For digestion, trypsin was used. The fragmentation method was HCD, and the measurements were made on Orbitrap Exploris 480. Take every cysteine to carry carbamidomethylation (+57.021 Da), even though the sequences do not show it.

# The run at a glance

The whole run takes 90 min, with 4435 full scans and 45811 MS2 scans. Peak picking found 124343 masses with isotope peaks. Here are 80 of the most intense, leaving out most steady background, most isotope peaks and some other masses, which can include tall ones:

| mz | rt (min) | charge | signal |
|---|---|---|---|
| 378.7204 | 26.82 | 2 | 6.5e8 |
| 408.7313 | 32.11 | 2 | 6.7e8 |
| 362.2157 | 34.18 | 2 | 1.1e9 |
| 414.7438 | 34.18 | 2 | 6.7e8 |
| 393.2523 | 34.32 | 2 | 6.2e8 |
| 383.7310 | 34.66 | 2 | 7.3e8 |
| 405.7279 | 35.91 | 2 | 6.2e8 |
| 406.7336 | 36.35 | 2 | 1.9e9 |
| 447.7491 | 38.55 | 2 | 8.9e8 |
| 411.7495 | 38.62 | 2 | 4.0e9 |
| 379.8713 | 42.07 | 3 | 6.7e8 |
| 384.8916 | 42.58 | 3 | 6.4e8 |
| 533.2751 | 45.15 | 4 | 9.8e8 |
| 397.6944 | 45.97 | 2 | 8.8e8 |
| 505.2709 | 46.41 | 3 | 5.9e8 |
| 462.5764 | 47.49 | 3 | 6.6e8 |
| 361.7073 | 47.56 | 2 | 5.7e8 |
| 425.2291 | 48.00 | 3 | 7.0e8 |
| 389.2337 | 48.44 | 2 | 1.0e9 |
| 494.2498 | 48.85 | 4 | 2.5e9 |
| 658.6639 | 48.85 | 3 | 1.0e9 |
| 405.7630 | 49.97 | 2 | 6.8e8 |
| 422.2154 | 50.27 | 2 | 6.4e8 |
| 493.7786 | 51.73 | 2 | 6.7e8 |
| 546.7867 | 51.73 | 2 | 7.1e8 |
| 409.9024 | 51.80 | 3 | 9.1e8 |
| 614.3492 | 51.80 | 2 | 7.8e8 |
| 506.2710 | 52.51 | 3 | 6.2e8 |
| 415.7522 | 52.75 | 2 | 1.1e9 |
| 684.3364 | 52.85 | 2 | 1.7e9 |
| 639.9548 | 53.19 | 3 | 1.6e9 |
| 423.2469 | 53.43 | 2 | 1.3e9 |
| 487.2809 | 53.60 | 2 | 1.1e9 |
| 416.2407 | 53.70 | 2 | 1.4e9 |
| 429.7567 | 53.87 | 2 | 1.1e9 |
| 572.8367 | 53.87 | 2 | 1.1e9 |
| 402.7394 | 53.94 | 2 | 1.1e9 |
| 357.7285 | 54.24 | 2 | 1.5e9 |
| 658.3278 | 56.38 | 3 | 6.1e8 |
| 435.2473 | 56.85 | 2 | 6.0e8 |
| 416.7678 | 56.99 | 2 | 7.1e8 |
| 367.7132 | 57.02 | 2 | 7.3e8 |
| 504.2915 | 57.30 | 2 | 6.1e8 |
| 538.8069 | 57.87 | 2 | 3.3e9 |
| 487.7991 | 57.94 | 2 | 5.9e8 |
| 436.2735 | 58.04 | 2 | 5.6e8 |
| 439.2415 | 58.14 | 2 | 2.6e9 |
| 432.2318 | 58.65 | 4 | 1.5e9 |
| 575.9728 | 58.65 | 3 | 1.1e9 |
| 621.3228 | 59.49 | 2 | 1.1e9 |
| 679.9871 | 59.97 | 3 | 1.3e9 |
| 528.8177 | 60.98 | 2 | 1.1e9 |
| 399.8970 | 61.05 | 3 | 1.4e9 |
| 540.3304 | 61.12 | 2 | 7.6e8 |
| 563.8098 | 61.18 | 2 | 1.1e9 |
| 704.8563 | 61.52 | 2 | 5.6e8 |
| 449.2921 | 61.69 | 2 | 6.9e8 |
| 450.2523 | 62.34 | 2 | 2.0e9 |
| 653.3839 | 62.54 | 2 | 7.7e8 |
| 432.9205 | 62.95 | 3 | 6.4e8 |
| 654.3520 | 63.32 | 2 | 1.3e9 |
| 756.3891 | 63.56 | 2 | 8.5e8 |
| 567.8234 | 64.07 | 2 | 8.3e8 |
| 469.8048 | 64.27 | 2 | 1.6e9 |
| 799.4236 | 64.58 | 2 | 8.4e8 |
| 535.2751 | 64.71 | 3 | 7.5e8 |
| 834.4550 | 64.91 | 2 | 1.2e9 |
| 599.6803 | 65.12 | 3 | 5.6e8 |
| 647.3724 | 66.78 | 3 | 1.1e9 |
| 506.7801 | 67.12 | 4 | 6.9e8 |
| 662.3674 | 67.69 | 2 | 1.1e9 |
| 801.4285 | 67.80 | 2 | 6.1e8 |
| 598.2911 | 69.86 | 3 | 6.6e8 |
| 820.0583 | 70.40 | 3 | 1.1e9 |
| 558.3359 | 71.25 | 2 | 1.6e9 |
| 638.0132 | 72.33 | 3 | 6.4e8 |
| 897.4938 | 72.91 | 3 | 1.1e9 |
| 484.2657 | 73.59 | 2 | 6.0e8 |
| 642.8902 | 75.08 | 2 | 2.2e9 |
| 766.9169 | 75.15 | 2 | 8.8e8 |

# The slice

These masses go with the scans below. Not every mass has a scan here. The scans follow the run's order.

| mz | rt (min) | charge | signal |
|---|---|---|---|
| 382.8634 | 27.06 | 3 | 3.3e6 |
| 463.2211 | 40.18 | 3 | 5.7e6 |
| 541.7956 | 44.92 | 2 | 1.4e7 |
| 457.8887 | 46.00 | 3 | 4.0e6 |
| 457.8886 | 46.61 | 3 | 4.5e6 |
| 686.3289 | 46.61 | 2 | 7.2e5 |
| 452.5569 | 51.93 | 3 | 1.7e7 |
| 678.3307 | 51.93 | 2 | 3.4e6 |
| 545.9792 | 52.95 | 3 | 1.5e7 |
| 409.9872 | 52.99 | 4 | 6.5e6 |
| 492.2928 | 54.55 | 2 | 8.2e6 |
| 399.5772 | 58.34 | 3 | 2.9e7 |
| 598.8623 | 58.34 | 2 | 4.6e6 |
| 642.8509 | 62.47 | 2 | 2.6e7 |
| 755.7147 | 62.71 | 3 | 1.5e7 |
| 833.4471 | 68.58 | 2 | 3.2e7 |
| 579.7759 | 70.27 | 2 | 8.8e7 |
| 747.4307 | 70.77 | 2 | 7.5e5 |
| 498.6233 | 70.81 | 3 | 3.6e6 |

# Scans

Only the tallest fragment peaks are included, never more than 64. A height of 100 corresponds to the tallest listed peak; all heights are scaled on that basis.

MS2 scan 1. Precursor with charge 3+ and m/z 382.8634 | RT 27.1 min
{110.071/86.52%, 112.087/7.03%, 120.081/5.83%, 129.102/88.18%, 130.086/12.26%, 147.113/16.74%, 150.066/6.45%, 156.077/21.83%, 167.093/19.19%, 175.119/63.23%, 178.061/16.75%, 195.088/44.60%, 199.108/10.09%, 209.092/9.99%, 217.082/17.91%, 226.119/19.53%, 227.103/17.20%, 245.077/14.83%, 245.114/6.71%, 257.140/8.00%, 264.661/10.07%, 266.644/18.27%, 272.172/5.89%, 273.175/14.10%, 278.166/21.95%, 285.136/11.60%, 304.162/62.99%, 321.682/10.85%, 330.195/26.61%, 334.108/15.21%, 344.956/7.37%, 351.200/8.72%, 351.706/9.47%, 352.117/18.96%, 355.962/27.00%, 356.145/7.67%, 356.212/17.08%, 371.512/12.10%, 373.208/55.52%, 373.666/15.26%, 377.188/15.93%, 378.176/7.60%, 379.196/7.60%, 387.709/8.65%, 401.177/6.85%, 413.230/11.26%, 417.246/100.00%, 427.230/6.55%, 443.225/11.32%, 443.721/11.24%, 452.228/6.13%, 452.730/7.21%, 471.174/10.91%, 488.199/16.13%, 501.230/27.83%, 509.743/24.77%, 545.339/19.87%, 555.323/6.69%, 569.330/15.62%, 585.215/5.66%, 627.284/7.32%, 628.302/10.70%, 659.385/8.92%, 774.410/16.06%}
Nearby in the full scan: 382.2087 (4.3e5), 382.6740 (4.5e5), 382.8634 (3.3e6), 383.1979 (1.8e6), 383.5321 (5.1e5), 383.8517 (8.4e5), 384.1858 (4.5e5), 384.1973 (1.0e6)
Possible identities:
- KDEDNKLER (0.99)
Annotated peaks:
m/z 175.119: y1
m/z 304.162: y2
m/z 417.246: y3
m/z 545.339: y4
m/z 273.175: y4(2+)
m/z 659.385: y5
m/z 330.195: y5(2+)
m/z 774.410: y6
m/z 387.709: y6(2+)
m/z 452.228: y7(2+)
m/z 509.743: y8(2+)
m/z 488.199: b4
m/z 264.661: y4-17(2+)
m/z 321.682: y5-17(2+)
m/z 379.196: y6-17(2+)
m/z 443.225: y7-18(2+)
m/z 443.721: y7-17(2+)
m/z 501.230: y8-17(2+)
m/z 226.119: b2-18
m/z 227.103: b2-17
m/z 356.145: b3-17
m/z 471.174: b4-17
m/z 585.215: b5-17
m/z 377.188: precursor-17(3+)
m/z 217.082: DE-28 internal
m/z 245.077: DE internal
m/z 112.087: imm(R-17)

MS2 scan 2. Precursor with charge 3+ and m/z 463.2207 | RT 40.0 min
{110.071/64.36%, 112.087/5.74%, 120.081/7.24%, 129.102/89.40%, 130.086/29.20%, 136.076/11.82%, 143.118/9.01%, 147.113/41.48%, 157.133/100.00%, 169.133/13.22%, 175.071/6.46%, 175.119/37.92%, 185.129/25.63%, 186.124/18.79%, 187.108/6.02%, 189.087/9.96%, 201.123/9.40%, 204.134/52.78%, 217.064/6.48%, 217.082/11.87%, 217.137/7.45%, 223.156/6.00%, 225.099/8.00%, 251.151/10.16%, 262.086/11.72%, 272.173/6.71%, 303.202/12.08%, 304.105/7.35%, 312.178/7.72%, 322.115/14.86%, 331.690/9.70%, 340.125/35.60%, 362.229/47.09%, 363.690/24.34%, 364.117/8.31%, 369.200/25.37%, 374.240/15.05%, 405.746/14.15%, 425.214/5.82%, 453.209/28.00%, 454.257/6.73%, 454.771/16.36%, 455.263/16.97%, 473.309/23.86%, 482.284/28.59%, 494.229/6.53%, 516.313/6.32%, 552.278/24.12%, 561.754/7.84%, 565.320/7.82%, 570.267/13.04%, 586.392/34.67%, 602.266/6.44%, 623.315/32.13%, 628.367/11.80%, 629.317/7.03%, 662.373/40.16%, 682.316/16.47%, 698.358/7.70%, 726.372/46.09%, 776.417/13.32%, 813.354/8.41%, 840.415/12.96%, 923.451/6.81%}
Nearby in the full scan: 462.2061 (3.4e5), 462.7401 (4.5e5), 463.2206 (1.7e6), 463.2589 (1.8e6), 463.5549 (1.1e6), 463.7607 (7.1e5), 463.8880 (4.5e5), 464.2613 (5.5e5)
Possible identities:
- ALSEM[Oxidation]NPM[Oxidation]LGHR (0.99)
Annotated peaks:
m/z 175.119: y1
m/z 312.178: y2
m/z 369.200: y3
m/z 482.284: y4
m/z 629.317: y5
m/z 726.372: y6
m/z 363.690: y6(2+)
m/z 840.415: y7
m/z 494.229: y8(2+)
m/z 602.266: y10(2+)
m/z 185.129: b2
m/z 565.320: y5-64
m/z 662.373: y6-64
m/z 331.690: y6-64(2+)
m/z 776.417: y7-64
m/z 923.451: y8-64
m/z 570.267: y10-64(2+)
m/z 157.133: a2
m/z 364.117: SEM[Oxidation] internal
m/z 110.071: imm(H)
m/z 112.087: imm(R-17)

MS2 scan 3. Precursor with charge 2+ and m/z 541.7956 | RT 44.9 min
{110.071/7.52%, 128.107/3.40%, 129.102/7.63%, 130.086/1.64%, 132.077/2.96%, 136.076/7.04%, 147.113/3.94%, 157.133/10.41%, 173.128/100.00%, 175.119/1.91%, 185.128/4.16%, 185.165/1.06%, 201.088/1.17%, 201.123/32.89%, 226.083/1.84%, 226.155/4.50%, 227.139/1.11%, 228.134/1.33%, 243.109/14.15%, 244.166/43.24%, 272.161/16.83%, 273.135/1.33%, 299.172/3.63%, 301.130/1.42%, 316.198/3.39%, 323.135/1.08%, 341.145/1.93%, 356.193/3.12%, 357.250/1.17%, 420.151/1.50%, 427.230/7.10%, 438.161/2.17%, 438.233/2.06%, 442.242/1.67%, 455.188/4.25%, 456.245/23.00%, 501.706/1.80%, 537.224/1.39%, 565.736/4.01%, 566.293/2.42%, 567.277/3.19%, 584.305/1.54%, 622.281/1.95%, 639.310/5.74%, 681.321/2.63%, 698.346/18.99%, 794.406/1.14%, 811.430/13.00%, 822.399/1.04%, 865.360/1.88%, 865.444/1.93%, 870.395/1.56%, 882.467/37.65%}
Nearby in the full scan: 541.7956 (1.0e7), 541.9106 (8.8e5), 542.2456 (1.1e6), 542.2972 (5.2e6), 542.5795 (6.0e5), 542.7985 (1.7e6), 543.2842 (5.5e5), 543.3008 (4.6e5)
Possible identities:
- SIAINQPDPK (0.99)
Annotated peaks:
m/z 147.113: y1
m/z 244.166: y2
m/z 456.245: y4
m/z 584.305: y5
m/z 698.346: y6
m/z 811.430: y7
m/z 882.467: y8
m/z 201.123: b2
m/z 272.161: b3
m/z 129.102: y1-18
m/z 130.086: y1-17
m/z 226.155: y2-18
m/z 227.139: y2-17
m/z 438.233: y4-18
m/z 566.293: y5-18
m/z 567.277: y5-17
m/z 681.321: y6-17
m/z 794.406: y7-17
m/z 865.444: y8-17
m/z 822.399: b8-17
m/z 173.128: a2
m/z 157.133: IA-28 internal
m/z 185.128: IA internal
m/z 228.134: IN internal
m/z 243.109: NQ internal
m/z 299.172: AIN internal
m/z 341.145: QPD internal
m/z 356.193: INQ internal
m/z 427.230: AINQ internal
m/z 455.188: NQPD internal

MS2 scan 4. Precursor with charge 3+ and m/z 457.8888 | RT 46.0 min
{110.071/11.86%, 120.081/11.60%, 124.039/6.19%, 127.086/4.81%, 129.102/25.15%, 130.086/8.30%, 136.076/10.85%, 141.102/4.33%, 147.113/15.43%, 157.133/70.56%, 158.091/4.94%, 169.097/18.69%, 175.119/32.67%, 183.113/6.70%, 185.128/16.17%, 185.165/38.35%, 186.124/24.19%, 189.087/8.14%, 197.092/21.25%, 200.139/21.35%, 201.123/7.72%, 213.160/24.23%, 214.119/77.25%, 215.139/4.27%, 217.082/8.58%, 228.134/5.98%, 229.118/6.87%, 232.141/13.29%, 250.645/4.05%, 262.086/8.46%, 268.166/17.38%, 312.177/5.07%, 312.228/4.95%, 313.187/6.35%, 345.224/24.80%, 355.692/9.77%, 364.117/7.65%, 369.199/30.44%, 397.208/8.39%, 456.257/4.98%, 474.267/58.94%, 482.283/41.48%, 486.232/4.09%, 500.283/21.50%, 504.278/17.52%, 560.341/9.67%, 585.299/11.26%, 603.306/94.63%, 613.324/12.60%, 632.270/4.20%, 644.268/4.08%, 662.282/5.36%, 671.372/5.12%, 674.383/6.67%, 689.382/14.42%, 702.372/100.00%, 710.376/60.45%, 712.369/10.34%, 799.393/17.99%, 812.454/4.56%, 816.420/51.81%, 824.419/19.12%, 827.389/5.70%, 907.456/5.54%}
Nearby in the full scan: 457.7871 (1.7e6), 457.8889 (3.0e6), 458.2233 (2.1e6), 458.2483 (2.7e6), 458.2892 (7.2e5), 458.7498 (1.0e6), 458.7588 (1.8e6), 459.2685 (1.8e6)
Relative to scan 2, this peptide measures about 16.00 Da lighter. Shared peaks include scan 2's b2, y1, y2, y3 and y4. Moved by the same mass, divided by the ion's charge: scan 2's y5 to 613.324, y6 to 710.376, y6(2+) to 355.692, y7 to 824.419, y8(2+) to 486.232.
Possible identities:
- ALSEM[Oxidation]NPMLGHR (0.99)
Annotated peaks:
m/z 175.119: y1
m/z 312.177: y2
m/z 369.199: y3
m/z 482.283: y4
m/z 613.324: y5
m/z 710.376: y6
m/z 355.692: y6(2+)
m/z 824.419: y7
m/z 486.232: y8(2+)
m/z 185.128: b2
m/z 662.282: b6
m/z 158.091: y1-17
m/z 907.456: y8-64
m/z 644.268: b6-18
m/z 157.133: a2
m/z 364.117: SEM[Oxidation] internal
m/z 110.071: imm(H)
Likely co-fragmented peptide: VNVEEIGR (2+), giving b2 214.119, y2 232.141, b3 313.187, y3 345.224, y4 474.267, y5 603.306, y7 816.420

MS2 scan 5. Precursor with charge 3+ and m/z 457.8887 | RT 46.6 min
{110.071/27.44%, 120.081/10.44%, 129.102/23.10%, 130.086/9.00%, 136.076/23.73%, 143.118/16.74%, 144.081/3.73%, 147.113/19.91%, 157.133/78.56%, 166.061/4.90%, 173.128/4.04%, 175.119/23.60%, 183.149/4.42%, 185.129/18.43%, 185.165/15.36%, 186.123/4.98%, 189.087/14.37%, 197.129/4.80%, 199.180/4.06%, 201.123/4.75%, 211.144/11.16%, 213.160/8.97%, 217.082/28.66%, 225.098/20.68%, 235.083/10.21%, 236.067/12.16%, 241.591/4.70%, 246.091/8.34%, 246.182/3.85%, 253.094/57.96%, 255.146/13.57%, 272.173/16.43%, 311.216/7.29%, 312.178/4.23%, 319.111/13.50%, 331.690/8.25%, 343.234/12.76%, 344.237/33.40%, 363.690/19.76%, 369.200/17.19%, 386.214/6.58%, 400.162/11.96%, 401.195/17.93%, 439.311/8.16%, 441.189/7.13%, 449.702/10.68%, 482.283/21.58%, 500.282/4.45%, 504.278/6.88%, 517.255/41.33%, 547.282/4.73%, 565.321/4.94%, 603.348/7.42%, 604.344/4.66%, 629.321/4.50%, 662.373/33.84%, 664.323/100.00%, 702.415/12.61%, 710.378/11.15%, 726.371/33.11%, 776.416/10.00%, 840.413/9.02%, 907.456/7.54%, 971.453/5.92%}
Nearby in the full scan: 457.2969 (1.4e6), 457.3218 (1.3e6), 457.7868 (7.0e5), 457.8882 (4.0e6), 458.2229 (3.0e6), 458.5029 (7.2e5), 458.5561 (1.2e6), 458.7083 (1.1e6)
Same precursor as scan 4. A modification may sit on another residue here, which would move the fragments between the two sites. The peaks in common include that scan's b2, y1, y2, y3 and y4.
Possible identities:
- ALSEMNPM[Oxidation]LGHR (0.99)
Annotated peaks:
m/z 175.119: y1
m/z 312.178: y2
m/z 369.200: y3
m/z 482.283: y4
m/z 629.321: y5
m/z 726.371: y6
m/z 363.690: y6(2+)
m/z 840.413: y7
m/z 971.453: y8
m/z 185.129: b2
m/z 565.321: y5-64
m/z 662.373: y6-64
m/z 331.690: y6-64(2+)
m/z 776.416: y7-64
m/z 907.456: y8-64
m/z 157.133: a2
m/z 110.071: imm(H)

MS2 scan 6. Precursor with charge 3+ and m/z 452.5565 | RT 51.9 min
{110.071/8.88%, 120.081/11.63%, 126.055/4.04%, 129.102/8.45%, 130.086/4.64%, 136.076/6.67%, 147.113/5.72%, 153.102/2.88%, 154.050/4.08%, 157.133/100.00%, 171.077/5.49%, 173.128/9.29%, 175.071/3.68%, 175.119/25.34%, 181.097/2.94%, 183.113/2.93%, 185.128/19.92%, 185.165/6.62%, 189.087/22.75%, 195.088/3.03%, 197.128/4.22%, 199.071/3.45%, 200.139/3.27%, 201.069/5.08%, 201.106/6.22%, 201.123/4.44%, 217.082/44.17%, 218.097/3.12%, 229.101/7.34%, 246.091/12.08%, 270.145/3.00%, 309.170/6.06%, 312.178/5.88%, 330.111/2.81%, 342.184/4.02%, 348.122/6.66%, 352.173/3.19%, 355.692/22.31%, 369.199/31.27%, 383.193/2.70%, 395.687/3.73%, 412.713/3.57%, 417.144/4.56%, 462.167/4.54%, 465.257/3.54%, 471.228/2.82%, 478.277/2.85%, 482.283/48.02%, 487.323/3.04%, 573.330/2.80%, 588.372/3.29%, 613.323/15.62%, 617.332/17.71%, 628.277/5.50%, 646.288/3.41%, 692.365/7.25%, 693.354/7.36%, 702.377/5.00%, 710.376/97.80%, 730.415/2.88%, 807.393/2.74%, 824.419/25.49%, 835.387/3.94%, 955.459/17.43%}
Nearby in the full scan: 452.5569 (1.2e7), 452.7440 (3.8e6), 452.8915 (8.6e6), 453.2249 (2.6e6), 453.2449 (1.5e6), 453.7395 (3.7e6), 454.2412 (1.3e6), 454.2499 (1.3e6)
Relative to scan 5, the neutral mass is about 16.00 Da lighter. Shared peaks include scan 5's b2, y1, y2, y3 and y4. Shifted by that mass, divided by the ion's charge: scan 5's y5 to 613.323, y6 to 710.376, y6(2+) to 355.692, y7 to 824.419, y8 to 955.459.
Possible identities:
- ALSEMNPMLGHR (0.99)
Annotated peaks:
m/z 175.119: y1
m/z 312.178: y2
m/z 369.199: y3
m/z 482.283: y4
m/z 613.323: y5
m/z 710.376: y6
m/z 355.692: y6(2+)
m/z 824.419: y7
m/z 412.713: y7(2+)
m/z 955.459: y8
m/z 185.128: b2
m/z 646.288: b6
m/z 352.173: y3-17
m/z 465.257: y4-17
m/z 693.354: y6-17
m/z 807.393: y7-17
m/z 383.193: b4-18
m/z 628.277: b6-18
m/z 157.133: a2
m/z 173.128: LS-28 internal
m/z 183.113: LS-18 internal
m/z 189.087: SE-28 internal
m/z 195.088: GH internal
m/z 199.071: SE-18 internal
m/z 201.106: PM-28 internal
m/z 201.123: LS internal
m/z 217.082: SE internal
m/z 218.097: MN-28 internal
m/z 229.101: PM internal
m/z 246.091: MN internal
m/z 330.111: SEM-18 internal
m/z 342.184: PML internal
m/z 348.122: SEM internal
m/z 462.167: SEMN internal
m/z 110.071: imm(H)

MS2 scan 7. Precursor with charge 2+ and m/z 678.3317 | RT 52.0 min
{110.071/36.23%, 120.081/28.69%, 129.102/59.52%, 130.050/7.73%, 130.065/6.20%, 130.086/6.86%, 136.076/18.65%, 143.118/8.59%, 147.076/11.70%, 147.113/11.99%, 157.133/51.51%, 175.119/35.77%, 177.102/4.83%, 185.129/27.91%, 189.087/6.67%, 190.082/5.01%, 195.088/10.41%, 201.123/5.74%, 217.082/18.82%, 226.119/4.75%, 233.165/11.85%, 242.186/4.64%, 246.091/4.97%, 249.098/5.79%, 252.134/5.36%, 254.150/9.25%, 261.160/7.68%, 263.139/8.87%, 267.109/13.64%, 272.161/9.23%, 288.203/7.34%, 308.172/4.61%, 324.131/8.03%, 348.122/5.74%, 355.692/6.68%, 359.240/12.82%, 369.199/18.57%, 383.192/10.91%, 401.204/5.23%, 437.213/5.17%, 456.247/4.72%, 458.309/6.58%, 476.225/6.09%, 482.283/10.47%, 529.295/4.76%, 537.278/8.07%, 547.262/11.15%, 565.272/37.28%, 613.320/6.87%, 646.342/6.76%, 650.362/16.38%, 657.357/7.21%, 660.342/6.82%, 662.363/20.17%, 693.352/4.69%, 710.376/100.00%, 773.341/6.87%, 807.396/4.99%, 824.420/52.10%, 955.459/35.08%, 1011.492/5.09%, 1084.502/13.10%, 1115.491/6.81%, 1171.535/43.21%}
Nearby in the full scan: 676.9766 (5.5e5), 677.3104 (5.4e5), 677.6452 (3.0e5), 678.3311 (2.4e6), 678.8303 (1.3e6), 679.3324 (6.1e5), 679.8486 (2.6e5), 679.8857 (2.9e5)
Same neutral mass as scan 6, at another charge and at about the same time. Recurring here: that scan's y1, y3, y4, y5, y6, y6(2+), y7 and y8.
Possible identities:
- ALSEMNPMLGHR (0.99)
Annotated peaks:
m/z 175.119: y1
m/z 369.199: y3
m/z 482.283: y4
m/z 613.320: y5
m/z 710.376: y6
m/z 355.692: y6(2+)
m/z 824.420: y7
m/z 955.459: y8
m/z 1084.502: y9
m/z 1171.535: y10
m/z 185.129: b2
m/z 272.161: b3
m/z 401.204: b4
m/z 693.352: y6-17
m/z 807.396: y7-17
m/z 254.150: b3-18
m/z 383.192: b4-18
m/z 157.133: a2
m/z 189.087: SE-28 internal
m/z 195.088: GH internal
m/z 201.123: LS internal
m/z 217.082: SE internal
m/z 246.091: MN internal
m/z 308.172: LGH internal
m/z 348.122: SEM internal
m/z 110.071: imm(H)

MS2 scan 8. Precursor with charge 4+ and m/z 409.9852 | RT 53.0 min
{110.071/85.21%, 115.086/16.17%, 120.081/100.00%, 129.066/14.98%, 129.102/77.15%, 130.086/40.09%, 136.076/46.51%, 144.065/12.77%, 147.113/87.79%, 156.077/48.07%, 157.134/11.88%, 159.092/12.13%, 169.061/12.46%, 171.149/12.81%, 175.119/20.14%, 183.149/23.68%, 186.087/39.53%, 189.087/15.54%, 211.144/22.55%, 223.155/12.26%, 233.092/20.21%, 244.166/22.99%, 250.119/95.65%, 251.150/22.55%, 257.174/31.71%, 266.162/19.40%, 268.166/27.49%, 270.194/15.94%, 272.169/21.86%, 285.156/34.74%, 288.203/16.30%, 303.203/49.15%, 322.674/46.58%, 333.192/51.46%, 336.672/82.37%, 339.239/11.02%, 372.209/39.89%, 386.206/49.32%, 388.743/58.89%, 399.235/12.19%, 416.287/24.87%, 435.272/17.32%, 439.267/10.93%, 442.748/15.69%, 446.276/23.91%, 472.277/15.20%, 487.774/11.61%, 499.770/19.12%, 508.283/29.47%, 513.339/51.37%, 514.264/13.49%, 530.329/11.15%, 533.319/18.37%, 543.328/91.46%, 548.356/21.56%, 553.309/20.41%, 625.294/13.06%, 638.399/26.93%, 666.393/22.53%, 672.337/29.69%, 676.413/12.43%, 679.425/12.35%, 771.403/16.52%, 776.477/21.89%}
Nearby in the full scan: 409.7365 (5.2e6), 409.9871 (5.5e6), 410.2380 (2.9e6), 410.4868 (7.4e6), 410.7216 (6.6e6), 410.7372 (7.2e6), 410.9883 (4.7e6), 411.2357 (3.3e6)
Possible identities:
- GQVVFLDTPGIHKPK as its M+1 isotope (0.99)
Annotated peaks:
m/z 147.113: y1
m/z 244.166: y2
m/z 679.425: y6
m/z 776.477: y7
m/z 388.743: y7(2+)
m/z 439.267: y8(2+)
m/z 186.087: b2
m/z 285.156: b3
m/z 129.102: y1-18
m/z 130.086: y1-17
m/z 487.774: y9-18(2+)
m/z 169.061: b2-17
m/z 514.264: b5-17
m/z 268.166: PGI internal
m/z 533.319: PGIHK internal
m/z 110.071: imm(H)
m/z 120.081: imm(F)

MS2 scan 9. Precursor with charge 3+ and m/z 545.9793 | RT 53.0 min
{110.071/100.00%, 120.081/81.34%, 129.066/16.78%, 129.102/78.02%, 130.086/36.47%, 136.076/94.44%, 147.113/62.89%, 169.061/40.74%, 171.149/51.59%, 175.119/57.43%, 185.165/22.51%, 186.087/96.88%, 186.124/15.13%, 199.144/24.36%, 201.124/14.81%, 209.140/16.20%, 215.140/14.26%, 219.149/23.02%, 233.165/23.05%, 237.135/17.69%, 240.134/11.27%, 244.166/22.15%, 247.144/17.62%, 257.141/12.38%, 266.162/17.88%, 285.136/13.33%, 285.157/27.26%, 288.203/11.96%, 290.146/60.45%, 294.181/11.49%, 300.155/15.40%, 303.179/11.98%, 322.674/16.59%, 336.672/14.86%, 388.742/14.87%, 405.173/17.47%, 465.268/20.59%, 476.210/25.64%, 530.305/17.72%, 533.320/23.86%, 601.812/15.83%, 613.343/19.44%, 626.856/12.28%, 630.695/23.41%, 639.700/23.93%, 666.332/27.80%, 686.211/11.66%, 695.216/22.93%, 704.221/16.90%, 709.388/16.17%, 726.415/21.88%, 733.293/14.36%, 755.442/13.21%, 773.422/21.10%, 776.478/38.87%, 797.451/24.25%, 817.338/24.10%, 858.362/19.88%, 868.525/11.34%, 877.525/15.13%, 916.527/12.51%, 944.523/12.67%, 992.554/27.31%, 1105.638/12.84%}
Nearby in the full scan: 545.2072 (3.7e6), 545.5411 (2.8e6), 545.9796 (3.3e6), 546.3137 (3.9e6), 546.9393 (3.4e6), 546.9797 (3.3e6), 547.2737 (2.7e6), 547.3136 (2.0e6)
Possible identities:
- GQVVFLDTPGIHKPK (0.99)
Annotated peaks:
m/z 147.113: y1
m/z 244.166: y2
m/z 776.478: y7
m/z 388.742: y7(2+)
m/z 877.525: y8
m/z 992.554: y9
m/z 1105.638: y10
m/z 626.856: y11(2+)
m/z 186.087: b2
m/z 285.157: b3
m/z 129.102: y1-18
m/z 130.086: y1-17
m/z 169.061: b2-17
m/z 533.320: PGIHK internal
m/z 110.071: imm(H)
m/z 120.081: imm(F)

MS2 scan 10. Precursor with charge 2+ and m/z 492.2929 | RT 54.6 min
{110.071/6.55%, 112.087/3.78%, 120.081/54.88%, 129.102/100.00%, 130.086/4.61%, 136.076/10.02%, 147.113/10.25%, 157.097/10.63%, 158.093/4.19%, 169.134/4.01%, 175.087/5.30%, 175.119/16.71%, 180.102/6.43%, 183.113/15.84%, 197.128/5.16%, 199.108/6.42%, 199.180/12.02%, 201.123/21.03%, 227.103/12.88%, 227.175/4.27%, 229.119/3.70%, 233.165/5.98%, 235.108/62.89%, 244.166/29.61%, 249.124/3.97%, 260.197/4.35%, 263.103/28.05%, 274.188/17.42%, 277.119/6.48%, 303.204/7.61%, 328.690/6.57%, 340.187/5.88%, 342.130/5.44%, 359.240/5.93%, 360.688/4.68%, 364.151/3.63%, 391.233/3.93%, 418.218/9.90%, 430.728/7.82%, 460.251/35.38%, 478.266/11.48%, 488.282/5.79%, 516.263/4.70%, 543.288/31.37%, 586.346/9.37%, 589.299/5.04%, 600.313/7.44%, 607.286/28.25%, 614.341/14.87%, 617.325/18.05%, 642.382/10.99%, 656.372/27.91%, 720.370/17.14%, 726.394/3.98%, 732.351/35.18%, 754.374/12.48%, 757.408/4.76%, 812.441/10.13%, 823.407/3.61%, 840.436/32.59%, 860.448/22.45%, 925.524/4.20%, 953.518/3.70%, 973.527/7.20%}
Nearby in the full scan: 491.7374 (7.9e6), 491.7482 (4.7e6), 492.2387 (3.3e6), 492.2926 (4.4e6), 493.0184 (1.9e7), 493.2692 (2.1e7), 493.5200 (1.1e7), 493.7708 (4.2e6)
Possible identities:
- ILDPEIVGK (0.90)
Annotated peaks:
m/z 147.113: y1
m/z 303.204: y3
m/z 642.382: y6
m/z 757.408: y7
m/z 227.175: b2
m/z 129.102: y1-18
m/z 130.086: y1-17
m/z 199.180: a2

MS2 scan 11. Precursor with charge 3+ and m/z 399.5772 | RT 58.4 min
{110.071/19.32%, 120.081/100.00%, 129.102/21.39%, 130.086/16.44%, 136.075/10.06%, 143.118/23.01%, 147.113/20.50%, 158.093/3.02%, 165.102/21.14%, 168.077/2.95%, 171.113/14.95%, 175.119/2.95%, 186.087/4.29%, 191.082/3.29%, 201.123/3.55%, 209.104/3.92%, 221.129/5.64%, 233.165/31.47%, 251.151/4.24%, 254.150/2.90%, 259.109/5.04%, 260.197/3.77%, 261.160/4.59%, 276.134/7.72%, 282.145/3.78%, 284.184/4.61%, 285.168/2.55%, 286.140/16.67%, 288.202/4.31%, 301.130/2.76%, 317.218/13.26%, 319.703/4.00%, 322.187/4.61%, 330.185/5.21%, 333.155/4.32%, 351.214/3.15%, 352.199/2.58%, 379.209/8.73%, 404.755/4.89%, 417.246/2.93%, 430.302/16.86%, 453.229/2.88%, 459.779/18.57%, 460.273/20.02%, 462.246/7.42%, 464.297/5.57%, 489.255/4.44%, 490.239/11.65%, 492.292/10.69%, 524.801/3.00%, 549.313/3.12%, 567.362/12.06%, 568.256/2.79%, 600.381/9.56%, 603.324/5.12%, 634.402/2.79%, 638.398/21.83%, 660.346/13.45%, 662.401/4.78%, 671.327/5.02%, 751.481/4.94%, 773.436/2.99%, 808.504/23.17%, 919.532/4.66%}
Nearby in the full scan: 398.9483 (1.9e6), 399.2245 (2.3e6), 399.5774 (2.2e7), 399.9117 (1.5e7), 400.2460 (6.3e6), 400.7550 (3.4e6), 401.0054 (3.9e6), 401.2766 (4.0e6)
Possible identities:
- LFQGIAHIGIK (0.99)
Annotated peaks:
m/z 147.113: y1
m/z 260.197: y2
m/z 317.218: y3
m/z 430.302: y4
m/z 567.362: y5
m/z 284.184: y5(2+)
m/z 638.398: y6
m/z 319.703: y6(2+)
m/z 751.481: y7
m/z 808.504: y8
m/z 404.755: y8(2+)
m/z 261.160: b2
m/z 129.102: y1-18
m/z 130.086: y1-17
m/z 460.273: y9-17(2+)
m/z 233.165: a2
m/z 143.118: GI-28 internal
m/z 158.093: QG-28 internal
m/z 171.113: GI internal
m/z 186.087: QG internal
m/z 209.104: AH internal
m/z 251.151: HI internal
m/z 276.134: FQ internal
m/z 322.187: IAH internal
m/z 333.155: FQG internal
m/z 379.209: GIAH internal
m/z 110.071: imm(H)
m/z 120.081: imm(F)

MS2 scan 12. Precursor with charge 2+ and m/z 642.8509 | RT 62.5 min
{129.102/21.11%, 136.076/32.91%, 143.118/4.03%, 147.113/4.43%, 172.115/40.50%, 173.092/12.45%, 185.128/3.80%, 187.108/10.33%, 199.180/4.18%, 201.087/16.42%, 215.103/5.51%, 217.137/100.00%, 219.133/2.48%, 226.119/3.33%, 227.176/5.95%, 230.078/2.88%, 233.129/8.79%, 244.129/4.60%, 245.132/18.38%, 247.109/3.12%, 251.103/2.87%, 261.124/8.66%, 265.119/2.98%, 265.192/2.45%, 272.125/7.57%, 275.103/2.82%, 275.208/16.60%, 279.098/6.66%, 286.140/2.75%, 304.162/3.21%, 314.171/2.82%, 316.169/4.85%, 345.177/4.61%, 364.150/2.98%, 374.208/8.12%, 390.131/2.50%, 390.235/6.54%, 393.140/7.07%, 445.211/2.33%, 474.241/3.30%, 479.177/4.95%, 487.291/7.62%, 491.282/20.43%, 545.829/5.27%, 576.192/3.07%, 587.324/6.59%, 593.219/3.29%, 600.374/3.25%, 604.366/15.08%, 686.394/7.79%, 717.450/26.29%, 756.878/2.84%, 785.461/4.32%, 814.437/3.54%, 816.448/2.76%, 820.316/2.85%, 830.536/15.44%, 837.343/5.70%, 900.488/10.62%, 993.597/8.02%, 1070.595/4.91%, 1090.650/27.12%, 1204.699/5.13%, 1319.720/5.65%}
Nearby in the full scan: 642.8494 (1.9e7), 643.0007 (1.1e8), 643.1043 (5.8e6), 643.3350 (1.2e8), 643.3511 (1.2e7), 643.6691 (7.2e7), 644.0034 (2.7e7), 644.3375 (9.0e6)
Possible identities:
- DVGLDVVLQNGR (0.90)
Annotated peaks:
m/z 474.241: y4
m/z 587.324: y5
m/z 686.394: y6
m/z 785.461: y7
m/z 900.488: y8
m/z 1070.595: y10
m/z 215.103: b2
m/z 272.125: b3
m/z 187.108: a2
m/z 244.129: a3
Likely co-fragmented peptide: MIAEYDNPYILITDKK (3+), giving y1 147.113, b2 245.132, y2 275.208, b3 316.169, y3 390.235, b4 445.211, y4 491.282, y5 604.366, y6 717.450, y7 830.536, b7 837.343, y8 993.597, y9 1090.650, y10 1204.699, y11 1319.720

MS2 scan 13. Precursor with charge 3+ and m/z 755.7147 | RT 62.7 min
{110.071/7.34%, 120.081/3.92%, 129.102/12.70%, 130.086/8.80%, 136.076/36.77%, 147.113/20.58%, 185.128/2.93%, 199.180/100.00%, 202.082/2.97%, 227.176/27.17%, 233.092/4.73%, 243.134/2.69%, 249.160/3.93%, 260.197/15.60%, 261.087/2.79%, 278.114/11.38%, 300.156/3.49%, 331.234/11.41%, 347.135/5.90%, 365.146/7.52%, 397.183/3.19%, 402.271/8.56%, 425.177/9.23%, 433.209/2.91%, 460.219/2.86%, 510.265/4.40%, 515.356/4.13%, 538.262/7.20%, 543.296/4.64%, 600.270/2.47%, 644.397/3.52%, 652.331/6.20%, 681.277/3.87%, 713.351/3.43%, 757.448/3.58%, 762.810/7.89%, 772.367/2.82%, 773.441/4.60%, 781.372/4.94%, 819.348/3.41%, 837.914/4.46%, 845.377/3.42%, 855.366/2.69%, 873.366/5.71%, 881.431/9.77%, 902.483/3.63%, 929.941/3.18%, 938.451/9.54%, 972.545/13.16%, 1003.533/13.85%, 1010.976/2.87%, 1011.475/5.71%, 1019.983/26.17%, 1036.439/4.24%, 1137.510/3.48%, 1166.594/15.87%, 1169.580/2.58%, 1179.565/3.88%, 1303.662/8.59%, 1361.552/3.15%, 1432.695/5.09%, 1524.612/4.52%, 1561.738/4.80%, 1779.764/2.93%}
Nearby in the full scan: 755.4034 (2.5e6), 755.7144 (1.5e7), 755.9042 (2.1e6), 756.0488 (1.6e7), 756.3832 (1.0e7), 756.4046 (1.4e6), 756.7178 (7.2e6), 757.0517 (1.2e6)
Possible identities:
- LIYNSIEEHYTEEELAAIK (0.99)
Annotated peaks:
m/z 147.113: y1
m/z 260.197: y2
m/z 331.234: y3
m/z 402.271: y4
m/z 515.356: y5
m/z 644.397: y6
m/z 773.441: y7
m/z 902.483: y8
m/z 1003.533: y9
m/z 1166.594: y10
m/z 1303.662: y11
m/z 652.331: y11(2+)
m/z 1432.695: y12
m/z 1561.738: y13
m/z 781.372: y13(2+)
m/z 837.914: y14(2+)
m/z 881.431: y15(2+)
m/z 938.451: y16(2+)
m/z 1019.983: y17(2+)
m/z 227.176: b2
m/z 129.102: y1-18
m/z 130.086: y1-17
m/z 772.367: y13-18(2+)
m/z 929.941: y16-17(2+)
m/z 1010.976: y17-18(2+)
m/z 1011.475: y17-17(2+)
m/z 199.180: a2
m/z 185.128: LA internal
m/z 202.082: NS internal
m/z 243.134: IE internal
m/z 278.114: YN internal
m/z 347.135: YNS-18 internal
m/z 365.146: YNS internal
m/z 110.071: imm(H)
m/z 136.076: imm(Y)

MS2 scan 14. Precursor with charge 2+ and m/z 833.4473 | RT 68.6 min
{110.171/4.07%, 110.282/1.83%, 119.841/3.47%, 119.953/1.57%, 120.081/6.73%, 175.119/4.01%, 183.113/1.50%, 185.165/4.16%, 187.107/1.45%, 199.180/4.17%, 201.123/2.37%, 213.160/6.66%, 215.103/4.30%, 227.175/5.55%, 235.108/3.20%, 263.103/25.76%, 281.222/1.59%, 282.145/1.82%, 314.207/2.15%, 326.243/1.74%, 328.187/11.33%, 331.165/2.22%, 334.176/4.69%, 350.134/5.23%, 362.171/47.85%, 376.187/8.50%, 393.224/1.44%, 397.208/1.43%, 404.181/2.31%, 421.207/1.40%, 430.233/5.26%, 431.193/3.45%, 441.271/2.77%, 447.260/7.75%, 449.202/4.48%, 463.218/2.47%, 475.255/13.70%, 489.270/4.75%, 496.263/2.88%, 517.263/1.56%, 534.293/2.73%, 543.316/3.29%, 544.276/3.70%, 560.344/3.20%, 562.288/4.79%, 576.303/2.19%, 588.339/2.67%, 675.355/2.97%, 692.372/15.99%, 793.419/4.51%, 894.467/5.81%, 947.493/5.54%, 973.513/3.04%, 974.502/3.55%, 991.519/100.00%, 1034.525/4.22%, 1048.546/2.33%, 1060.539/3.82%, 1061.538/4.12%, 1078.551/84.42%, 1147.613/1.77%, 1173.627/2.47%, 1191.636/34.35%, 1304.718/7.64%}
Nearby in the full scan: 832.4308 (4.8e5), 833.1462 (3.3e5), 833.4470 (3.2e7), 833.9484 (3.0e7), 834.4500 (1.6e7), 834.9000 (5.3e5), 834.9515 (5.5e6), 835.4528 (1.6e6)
Possible identities:
- FDVLLSPTTPTTAFR (0.99)
Annotated peaks:
m/z 175.119: y1
m/z 393.224: y3
m/z 692.372: y6
m/z 793.419: y7
m/z 894.467: y8
m/z 991.519: y9
m/z 496.263: y9(2+)
m/z 1078.551: y10
m/z 1191.636: y11
m/z 1304.718: y12
m/z 263.103: b2
m/z 362.171: b3
m/z 475.255: b4
m/z 588.339: b5
m/z 973.513: y9-18
m/z 1060.539: y10-18
m/z 1173.627: y11-18
m/z 235.108: a2
m/z 334.176: a3
m/z 447.260: a4
m/z 560.344: a5
m/z 183.113: LS-18 internal
m/z 185.165: VL-28 internal
m/z 187.107: DV-28 internal
m/z 199.180: LL-28 internal
m/z 201.123: LS internal
m/z 213.160: VL internal
m/z 215.103: DV internal
m/z 227.175: LL internal
m/z 314.207: LLS internal
m/z 326.243: VLL internal
m/z 328.187: DVL internal
m/z 397.208: PTTP internal
m/z 421.207: TTAF internal
m/z 441.271: DVLL internal
m/z 120.081: imm(F)
m/z 1061.538: y10-18 13C

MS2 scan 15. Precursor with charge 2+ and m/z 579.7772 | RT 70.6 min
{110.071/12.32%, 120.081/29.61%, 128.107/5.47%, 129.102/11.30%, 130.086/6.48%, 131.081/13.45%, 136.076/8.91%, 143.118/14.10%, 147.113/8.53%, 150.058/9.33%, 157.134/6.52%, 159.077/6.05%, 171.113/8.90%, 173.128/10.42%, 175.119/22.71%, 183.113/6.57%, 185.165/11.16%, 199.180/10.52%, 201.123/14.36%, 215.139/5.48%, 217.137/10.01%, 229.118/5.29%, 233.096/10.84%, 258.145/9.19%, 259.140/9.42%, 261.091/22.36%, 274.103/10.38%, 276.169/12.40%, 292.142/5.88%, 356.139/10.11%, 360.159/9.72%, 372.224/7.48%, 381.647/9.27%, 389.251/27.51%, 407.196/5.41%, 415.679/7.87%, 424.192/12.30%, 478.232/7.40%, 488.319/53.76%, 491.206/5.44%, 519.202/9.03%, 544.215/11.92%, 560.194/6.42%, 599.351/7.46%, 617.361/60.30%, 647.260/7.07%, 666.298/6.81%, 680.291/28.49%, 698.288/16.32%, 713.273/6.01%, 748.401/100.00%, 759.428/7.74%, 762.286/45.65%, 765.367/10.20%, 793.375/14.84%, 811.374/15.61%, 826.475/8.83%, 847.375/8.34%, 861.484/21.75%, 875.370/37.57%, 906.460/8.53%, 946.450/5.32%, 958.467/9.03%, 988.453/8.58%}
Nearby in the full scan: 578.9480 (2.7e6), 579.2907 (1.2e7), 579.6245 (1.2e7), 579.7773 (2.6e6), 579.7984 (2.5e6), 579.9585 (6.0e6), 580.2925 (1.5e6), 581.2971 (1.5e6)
Possible identities: unidentified

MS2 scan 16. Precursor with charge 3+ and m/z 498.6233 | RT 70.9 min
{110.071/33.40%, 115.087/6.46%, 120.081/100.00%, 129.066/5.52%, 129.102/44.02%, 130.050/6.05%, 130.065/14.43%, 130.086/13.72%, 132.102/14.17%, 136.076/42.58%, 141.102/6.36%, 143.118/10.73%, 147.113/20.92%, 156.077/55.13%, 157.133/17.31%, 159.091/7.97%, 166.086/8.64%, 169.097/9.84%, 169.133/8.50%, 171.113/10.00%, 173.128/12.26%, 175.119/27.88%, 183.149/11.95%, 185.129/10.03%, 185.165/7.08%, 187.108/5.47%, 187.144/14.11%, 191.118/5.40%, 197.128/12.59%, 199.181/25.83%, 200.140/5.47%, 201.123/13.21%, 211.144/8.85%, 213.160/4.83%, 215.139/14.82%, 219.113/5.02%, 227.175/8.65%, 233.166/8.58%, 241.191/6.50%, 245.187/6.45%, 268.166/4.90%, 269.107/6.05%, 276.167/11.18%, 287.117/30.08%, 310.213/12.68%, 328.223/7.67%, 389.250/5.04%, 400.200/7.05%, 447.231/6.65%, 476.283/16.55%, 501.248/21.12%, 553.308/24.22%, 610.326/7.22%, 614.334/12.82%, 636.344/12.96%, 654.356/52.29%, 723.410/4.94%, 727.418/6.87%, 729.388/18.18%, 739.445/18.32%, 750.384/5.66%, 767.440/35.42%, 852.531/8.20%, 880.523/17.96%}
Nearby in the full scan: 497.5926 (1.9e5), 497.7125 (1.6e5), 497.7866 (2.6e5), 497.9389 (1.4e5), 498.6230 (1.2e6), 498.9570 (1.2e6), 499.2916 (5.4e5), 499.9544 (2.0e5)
Possible identities:
- AIRPDTILITIMH (0.99)
Annotated peaks:
m/z 156.077: y1
m/z 287.117: y2
m/z 400.200: y3
m/z 501.248: y4
m/z 614.334: y5
m/z 727.418: y6
m/z 185.129: b2
m/z 553.308: b5
m/z 654.356: b6
m/z 767.440: b7
m/z 880.523: b8
m/z 269.107: y2-18
m/z 636.344: b6-18
m/z 157.133: a2
m/z 739.445: a7
m/z 852.531: a8
m/z 310.213: TIL-18 internal
m/z 328.223: TIL internal
m/z 110.071: imm(H)

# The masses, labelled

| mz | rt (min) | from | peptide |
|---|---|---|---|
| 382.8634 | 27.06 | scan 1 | KDEDNKLER |
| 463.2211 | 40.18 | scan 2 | ALSEM[Oxidation]NPM[Oxidation]LGHR |
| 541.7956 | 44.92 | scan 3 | SIAINQPDPK |
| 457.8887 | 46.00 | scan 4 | ALSEM[Oxidation]NPMLGHR |
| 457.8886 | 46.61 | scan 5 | ALSEMNPM[Oxidation]LGHR |
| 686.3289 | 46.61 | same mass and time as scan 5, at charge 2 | ALSEMNPM[Oxidation]LGHR |
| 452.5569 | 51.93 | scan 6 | ALSEMNPMLGHR |
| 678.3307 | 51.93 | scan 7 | ALSEMNPMLGHR |
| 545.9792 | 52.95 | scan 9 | GQVVFLDTPGIHKPK |
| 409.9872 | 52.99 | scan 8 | GQVVFLDTPGIHKPK as its M+1 isotope |
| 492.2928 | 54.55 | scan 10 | ILDPEIVGK |
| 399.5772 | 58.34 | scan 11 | LFQGIAHIGIK |
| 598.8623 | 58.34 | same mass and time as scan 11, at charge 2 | LFQGIAHIGIK |
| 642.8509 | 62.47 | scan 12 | DVGLDVVLQNGR |
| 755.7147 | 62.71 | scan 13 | LIYNSIEEHYTEEELAAIK |
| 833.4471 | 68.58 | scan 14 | FDVLLSPTTPTTAFR |
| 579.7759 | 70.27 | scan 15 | unknown |
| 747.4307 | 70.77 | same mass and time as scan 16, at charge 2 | AIRPDTILITIMH |
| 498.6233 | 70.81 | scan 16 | AIRPDTILITIMH |